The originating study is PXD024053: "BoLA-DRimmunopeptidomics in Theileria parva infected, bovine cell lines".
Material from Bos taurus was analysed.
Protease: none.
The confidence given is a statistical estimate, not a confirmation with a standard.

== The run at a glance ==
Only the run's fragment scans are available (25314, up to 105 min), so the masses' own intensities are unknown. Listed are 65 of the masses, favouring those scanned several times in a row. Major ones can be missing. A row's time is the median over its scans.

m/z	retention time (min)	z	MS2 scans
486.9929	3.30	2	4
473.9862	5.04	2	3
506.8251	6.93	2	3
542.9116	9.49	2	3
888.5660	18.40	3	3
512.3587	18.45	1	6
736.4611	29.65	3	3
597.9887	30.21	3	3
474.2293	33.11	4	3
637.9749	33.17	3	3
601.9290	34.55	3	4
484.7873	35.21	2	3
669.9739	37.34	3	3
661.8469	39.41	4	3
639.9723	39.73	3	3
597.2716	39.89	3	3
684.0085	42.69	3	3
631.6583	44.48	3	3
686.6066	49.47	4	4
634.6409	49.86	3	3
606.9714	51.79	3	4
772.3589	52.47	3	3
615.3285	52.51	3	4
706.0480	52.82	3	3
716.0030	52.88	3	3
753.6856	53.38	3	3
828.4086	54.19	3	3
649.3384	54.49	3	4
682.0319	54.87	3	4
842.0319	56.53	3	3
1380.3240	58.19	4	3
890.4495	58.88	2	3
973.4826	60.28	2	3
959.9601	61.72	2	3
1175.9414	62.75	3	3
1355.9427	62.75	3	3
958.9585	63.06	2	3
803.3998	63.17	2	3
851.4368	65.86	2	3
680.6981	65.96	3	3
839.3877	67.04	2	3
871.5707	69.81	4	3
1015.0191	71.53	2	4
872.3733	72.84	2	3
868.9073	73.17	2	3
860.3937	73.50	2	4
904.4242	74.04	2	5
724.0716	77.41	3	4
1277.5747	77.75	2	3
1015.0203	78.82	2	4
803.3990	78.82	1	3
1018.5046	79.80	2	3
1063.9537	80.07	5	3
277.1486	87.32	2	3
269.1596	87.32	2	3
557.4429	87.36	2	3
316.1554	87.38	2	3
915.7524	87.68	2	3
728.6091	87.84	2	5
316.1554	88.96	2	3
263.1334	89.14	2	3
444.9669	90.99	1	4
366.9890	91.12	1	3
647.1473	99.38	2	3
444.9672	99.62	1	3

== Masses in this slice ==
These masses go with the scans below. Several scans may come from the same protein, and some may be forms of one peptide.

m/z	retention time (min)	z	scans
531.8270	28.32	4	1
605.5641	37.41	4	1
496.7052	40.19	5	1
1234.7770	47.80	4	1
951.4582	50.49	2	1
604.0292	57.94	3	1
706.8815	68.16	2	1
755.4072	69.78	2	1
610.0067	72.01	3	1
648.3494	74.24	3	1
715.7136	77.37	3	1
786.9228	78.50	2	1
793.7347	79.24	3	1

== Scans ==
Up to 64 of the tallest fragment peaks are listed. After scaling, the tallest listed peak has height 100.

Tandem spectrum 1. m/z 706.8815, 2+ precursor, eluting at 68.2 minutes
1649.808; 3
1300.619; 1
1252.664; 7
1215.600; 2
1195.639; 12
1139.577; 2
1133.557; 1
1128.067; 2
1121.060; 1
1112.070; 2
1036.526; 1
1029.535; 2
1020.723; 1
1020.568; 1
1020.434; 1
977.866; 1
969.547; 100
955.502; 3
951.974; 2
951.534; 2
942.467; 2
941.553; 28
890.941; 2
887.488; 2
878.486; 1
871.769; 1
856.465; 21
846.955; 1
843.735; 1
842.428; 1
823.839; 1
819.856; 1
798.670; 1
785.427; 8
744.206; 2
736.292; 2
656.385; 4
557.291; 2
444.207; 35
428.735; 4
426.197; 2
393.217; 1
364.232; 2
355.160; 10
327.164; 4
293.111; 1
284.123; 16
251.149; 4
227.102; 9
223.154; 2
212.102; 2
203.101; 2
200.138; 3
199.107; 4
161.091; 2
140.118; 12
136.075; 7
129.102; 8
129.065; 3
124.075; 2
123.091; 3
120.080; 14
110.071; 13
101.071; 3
Assignments:
101.071 int GA-CO
129.065 int GA
161.091 y2
199.107 int PE-CO
227.102 int PE
284.123 int PEG
355.160 int PEGA
393.217 b6++
426.197 y5-H2O
428.735 b7++
444.207 y5
557.291 y6
656.385 b5
785.427 b6
856.465 b7
941.553 a8
951.534 b8-H2O
969.547 b8
1195.639 b10
1252.664 b11
Top candidate: RWSLLEALPEGAA (confident, 99%)

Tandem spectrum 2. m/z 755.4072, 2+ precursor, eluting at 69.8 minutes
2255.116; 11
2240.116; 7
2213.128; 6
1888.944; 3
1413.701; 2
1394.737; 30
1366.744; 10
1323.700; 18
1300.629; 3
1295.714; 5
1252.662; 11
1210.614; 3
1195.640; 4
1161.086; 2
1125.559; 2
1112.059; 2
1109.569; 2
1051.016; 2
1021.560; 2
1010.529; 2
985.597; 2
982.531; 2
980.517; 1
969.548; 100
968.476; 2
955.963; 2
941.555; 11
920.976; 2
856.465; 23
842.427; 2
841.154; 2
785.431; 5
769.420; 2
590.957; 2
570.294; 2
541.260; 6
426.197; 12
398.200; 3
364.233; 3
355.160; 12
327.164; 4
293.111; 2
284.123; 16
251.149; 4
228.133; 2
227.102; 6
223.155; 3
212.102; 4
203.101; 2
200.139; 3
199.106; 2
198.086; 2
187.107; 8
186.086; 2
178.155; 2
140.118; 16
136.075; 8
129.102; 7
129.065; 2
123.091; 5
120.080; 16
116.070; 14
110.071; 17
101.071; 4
Compared with scan 1, this peptide measures about 97.05 Da heavier. Shared peaks include scan 1's b6, b7, b8, b10 and b11. Moved by the same mass: scan 1's y5 to 541.260 (y6 here).
Assignments:
101.071 int GA-CO
116.070 y1
129.065 int GA
187.107 y2
199.106 int PE-CO
227.102 int PE
284.123 int PEG
355.160 int PEGA
426.197 y5-H2O
541.260 y6
785.431 b6
856.465 b7
941.555 a8
969.548 b8
1195.640 b10
1252.662 b11
1295.714 a12
1323.700 b12
1366.744 a13
1394.737 b13
Top candidate: RWSLLEALPEGAAP (confident, 99%)

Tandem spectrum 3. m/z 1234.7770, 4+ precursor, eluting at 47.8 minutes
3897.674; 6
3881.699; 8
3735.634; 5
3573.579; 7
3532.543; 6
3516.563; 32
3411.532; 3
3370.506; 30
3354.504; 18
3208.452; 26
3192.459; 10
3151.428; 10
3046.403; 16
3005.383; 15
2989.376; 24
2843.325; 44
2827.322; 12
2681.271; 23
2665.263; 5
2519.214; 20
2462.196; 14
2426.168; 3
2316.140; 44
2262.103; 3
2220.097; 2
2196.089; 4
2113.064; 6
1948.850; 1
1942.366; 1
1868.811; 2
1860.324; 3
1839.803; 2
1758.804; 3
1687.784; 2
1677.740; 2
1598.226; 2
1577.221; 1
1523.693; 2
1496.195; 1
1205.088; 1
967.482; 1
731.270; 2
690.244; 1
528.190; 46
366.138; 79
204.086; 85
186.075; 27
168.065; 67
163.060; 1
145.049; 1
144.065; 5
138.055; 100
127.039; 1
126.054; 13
Assignments: none made
Top candidate: no confident match

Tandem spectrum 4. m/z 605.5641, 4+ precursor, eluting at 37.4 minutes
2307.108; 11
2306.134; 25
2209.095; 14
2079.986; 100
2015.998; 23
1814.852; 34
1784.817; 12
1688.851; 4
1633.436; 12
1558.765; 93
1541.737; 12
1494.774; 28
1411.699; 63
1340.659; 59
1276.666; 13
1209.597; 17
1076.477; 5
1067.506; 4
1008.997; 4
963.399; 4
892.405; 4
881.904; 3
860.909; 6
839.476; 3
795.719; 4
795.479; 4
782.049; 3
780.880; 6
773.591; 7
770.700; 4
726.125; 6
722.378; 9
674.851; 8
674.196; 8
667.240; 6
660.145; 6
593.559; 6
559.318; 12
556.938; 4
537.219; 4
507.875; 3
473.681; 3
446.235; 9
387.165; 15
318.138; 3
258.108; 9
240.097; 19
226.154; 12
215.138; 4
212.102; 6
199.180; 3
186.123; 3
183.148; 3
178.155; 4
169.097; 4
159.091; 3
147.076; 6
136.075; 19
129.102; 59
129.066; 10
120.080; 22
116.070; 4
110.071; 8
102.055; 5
Assignments: none made
Top candidate: no peptide assigned
Several fragments fit a peptide of similar m/z: EQFASM[+15.9949]RDLYIKNGQ (3+), giving y1 147.076, b2 258.108, y3 318.138, y4 446.235, y5 559.318, y6 722.378, y11 1340.659, y12 1411.699, y13 1558.765

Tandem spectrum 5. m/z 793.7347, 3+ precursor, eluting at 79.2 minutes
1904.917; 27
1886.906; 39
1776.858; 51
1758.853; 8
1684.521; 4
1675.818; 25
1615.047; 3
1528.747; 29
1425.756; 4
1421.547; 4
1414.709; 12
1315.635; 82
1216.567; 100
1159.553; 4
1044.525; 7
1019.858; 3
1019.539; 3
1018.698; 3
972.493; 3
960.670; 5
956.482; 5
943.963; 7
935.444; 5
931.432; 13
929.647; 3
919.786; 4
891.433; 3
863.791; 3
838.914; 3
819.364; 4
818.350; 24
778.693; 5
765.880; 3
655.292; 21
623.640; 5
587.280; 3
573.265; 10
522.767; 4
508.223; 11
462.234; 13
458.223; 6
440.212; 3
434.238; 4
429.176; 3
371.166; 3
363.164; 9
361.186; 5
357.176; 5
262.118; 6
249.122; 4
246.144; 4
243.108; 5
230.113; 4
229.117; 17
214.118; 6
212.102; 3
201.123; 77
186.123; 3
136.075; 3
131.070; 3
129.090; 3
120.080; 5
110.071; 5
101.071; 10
Assignments: none made
Top candidate: no peptide assigned

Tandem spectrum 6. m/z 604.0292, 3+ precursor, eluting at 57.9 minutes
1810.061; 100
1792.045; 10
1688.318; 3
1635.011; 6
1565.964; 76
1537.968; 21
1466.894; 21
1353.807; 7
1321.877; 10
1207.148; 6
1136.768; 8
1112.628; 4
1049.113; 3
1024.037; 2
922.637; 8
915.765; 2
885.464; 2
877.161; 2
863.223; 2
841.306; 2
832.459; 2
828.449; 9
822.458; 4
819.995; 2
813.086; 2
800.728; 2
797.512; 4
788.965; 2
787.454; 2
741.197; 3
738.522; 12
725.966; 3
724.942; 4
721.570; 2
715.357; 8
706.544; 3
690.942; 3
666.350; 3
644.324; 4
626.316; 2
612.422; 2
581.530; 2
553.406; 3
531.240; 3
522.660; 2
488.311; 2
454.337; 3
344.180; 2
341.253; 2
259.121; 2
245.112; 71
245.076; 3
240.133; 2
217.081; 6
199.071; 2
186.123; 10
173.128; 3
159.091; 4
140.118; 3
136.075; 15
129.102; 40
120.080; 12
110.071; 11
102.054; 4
Assignments:
102.054 immonium E
217.081 a2
245.076 b2
245.112 y2
341.253 int KVL
344.180 y3
454.337 int VLKL
531.240 b5
626.316 b6-H2O
644.324 b6
690.942 y13++
715.357 b7
724.942 b14-H2O++
797.512 y7
828.449 b8
885.464 b9
1112.628 b11
1353.807 b13
1466.894 b14
1537.968 a15
1565.964 b15
1810.061 prec
Top candidate: DEGKTIAIGKVLKLVPE (confident, 99%)

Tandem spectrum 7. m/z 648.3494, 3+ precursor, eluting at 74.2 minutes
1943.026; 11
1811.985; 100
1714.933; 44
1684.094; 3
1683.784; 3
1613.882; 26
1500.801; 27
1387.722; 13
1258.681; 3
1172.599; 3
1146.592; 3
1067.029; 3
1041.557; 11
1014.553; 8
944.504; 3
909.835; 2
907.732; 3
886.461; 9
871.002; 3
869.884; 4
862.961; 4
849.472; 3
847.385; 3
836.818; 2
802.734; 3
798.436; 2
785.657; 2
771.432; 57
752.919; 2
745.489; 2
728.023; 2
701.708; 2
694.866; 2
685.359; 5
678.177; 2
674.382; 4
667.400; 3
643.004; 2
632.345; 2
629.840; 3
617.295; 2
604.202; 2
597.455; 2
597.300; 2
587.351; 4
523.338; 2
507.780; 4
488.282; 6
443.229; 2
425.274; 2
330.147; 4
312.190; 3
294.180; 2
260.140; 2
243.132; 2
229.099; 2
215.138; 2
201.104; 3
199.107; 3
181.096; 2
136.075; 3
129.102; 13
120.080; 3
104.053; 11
Assignments:
104.053 immonium M
181.096 int PT-H2O
199.107 int PT
201.104 a2
215.138 int TL
229.099 b2
243.132 int IE
260.140 int MK
294.180 y5++
312.190 int PTL
330.147 b3
425.274 int PTLI
443.229 b4
488.282 y4
507.780 y9++
587.351 y5
629.840 y11++
667.400 int PTLIEL
674.382 y6
685.359 b6
771.432 y7
798.436 b7
886.461 y8
1014.553 y9
1172.599 b10
1258.681 y11
1387.722 y12
1500.801 y13
1613.882 y14
1714.933 y15
1811.985 y16
1943.026 prec
Top candidate: MPTLIELMKDPSVVVRD (confident, 99%)

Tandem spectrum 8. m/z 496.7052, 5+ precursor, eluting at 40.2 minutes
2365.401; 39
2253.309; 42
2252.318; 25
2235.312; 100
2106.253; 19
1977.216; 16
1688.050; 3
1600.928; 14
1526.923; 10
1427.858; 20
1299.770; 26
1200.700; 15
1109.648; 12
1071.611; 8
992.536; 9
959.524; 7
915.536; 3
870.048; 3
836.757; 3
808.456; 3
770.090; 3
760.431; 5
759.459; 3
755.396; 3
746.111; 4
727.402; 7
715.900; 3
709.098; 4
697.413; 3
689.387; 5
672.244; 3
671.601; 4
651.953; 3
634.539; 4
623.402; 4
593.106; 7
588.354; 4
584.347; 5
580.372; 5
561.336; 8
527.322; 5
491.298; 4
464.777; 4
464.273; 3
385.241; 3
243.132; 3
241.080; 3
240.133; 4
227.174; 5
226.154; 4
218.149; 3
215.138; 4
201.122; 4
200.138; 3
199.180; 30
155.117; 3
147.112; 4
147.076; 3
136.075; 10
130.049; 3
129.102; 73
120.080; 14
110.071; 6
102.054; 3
Assignments:
102.054 immonium E
129.102 y1-H2O
147.112 y1
199.180 a2
200.138 y2-H2O
201.122 y2-NH3
215.138 int IE-CO
218.149 y2
227.174 b2
243.132 int IE
561.336 y5
580.372 y16+++
689.387 y6
760.431 y7
870.048 y16++
959.524 y9
1200.700 y11
1299.770 y12
1427.858 y13
1526.923 y14
1977.216 y18-H2O
2106.253 y19-H2O
2235.312 y20-H2O
2253.309 y20
Top candidate: LIEEQKIVVKVLKAQAQSQKAK (confident, 99%)

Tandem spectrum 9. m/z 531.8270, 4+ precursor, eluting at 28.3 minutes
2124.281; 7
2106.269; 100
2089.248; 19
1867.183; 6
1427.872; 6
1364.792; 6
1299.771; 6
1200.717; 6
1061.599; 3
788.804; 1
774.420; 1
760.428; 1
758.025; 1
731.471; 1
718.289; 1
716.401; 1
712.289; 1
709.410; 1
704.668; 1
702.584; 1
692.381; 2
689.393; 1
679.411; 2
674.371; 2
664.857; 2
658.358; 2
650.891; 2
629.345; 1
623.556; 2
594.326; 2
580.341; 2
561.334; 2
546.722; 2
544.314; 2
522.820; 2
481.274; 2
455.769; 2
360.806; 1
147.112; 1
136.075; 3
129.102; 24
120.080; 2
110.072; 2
Against scan 8, the neutral mass is about 355.21 Da lighter. The peaks in common include that scan's y1, y5, y6, y7, y11, y12 and y13.
Assignments:
129.102 y1-H2O
147.112 y1
481.274 b4-H2O
544.314 y10++
561.334 y5
580.341 b5-H2O
679.411 b6-H2O
689.393 y6
760.428 y7
1200.717 y11
1299.771 y12
1427.872 y13
1867.183 y17
2124.281 prec
Top candidate: EQKIVVKVLKAQAQSQKAK (confident, 99%)

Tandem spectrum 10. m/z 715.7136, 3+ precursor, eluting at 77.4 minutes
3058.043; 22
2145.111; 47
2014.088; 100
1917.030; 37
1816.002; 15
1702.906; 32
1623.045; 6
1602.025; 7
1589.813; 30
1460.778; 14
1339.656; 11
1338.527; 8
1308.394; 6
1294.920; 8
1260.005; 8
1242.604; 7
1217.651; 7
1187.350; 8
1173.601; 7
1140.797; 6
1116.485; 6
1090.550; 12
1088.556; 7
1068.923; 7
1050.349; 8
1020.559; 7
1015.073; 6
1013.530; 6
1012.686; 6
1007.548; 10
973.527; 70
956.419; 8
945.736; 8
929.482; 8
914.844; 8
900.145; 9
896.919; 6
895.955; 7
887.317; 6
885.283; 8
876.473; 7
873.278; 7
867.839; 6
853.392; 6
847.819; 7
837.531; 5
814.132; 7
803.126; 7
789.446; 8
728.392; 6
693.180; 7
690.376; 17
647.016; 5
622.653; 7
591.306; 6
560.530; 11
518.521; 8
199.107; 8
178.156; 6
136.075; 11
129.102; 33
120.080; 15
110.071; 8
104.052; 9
Against scan 7, this peptide measures about 202.09 Da heavier. Shifted by that mass: scan 7's y4 to 690.376 (y6 here), y5 to 789.446 (y7 here), y6 to 876.473 (y8 here), y7 to 973.527 (y9 here), y8 to 1088.556 (y10 here).
Assignments:
104.052 immonium M
199.107 int PT
591.306 y5
690.376 y6
728.392 b13++
789.446 y7
876.473 y8
929.482 b8
973.527 y9
1007.548 y18++
1013.530 b18++
1088.556 y10
1339.656 b12-NH3
1460.778 y13
1589.813 y14
1702.906 y15
1816.002 y16
1917.030 y17
2014.088 y18
Top candidate: MPTLIELMKDPSVVVRDTT (confident, 99%)

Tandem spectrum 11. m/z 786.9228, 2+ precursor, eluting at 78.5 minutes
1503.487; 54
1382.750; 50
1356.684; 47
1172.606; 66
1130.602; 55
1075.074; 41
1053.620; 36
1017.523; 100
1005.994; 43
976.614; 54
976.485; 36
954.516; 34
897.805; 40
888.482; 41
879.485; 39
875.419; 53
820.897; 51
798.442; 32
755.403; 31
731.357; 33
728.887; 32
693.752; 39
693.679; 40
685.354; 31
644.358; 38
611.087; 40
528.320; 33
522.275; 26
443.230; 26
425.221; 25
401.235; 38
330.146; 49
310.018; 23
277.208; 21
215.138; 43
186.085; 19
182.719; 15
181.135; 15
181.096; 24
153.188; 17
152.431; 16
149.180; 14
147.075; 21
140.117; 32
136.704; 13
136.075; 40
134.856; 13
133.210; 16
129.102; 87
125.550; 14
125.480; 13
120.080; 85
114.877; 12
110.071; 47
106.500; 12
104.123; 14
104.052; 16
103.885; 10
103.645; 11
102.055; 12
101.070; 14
Compared with scan 7, this peptide measures about 370.20 Da lighter. Shared peaks include scan 7's b3, b4, b6, b7 and b10. Moved by the same mass: scan 7's y7 to 401.235 (y4 here), y9 to 644.358 (y6 here), y11 to 888.482 (y8 here), y12 to 1017.523 (y9 here), y13 to 1130.602 (y10 here).
Assignments:
102.055 immonium E
104.052 immonium M
330.146 b3
401.235 y4
425.221 b4-H2O
443.230 b4
644.358 y6
685.354 b6
798.442 b7
888.482 y8
1017.523 y9
1130.602 y10
1172.606 b10
1356.684 b12
Top candidate: MPTLIELMKDPSVV (confident, 99%)

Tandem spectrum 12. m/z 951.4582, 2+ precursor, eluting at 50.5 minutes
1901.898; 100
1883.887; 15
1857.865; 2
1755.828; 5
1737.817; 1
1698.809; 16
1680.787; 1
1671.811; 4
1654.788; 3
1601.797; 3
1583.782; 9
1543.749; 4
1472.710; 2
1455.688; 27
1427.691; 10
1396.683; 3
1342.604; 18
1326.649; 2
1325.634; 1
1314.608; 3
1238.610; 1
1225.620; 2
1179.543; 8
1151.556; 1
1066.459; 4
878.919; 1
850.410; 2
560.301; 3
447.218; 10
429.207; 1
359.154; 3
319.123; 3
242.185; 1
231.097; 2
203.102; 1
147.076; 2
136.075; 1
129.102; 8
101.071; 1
Assignments: none made
Top candidate: unidentified

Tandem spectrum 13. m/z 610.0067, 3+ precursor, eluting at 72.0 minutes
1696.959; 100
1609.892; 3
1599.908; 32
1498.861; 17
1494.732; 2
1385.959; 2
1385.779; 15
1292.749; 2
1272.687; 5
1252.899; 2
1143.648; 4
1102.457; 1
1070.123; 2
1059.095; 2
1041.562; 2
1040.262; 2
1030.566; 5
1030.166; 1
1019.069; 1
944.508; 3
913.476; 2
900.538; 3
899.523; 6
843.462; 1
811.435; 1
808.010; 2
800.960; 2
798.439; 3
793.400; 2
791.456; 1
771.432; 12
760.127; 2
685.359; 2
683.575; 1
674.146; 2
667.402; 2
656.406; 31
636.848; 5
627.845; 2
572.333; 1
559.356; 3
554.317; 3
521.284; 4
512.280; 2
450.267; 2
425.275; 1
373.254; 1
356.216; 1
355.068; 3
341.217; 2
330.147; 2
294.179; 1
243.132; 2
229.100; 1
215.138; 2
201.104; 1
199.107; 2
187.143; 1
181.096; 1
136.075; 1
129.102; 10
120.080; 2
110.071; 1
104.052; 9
Compared with scan 7, this peptide measures about 115.03 Da lighter. The peaks in common include scan 7's b2, b3, b6 and b7. Shifted by that mass: that scan's y4 to 373.254 (y3 here), y6 to 559.356 (y5 here), y7 to 656.406 (y6 here), y8 to 771.432 (y7 here), y9 to 899.523 (y8 here).
Assignments:
104.052 immonium M
181.096 int PT-H2O
187.143 int TL-CO
199.107 int PT
201.104 a2
215.138 int TL
229.100 b2
243.132 int IE
330.147 b3
356.216 int LIE
373.254 y3
425.275 int PTLI
450.267 y8++
554.317 int PTLIE
559.356 y5
572.333 y10++
627.845 y11-H2O++
636.848 y11++
656.406 y6
667.402 int PTLIEL
685.359 b6
771.432 y7
791.456 y14-H2O++
798.439 b7
899.523 y8
1030.566 y9
1143.648 y10
1272.687 y11
1385.779 y12
1498.861 y13
1599.908 y14
1696.959 y15
Top candidate: MPTLIELMKDPSVVVR (confident, 99%)

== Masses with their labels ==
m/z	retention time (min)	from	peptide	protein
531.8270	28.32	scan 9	EQKIVVKVLKAQAQSQKAK	RPL34
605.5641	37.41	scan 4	unassigned	-
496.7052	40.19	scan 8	LIEEQKIVVKVLKAQAQSQKAK	RPL34
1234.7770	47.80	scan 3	unassigned	-
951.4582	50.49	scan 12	unassigned	-
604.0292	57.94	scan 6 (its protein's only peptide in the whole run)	DEGKTIAIGKVLKLVPE	GSPT1 (rests on one peptide)
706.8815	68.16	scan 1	RWSLLEALPEGAA	IFI30
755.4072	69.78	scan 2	RWSLLEALPEGAAP	IFI30
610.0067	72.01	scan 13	MPTLIELMKDPSVVVR	KPNB1
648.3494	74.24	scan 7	MPTLIELMKDPSVVVRD	KPNB1
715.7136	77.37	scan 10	MPTLIELMKDPSVVVRDTT	KPNB1
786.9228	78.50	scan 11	MPTLIELMKDPSVV	KPNB1
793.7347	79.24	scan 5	unassigned	-

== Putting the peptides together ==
- Scans 1 and 2: 2 peptides of Gamma-interferon-inducible lysosomal thiol reductase (IFI30, A6QPN6). These scans cover residues 23-36 of its 244 residues.
- Scans 7, 10, 11 and 13: 4 peptides of Importin subunit beta-1 (KPNB1, E1BFV0). These scans cover residues 410-428 of its 876 residues.
- Scans 8 and 9: 2 peptides of Large ribosomal subunit protein eL34 (RPL34, F1ML72). These scans cover residues 96-117 of its 117 residues.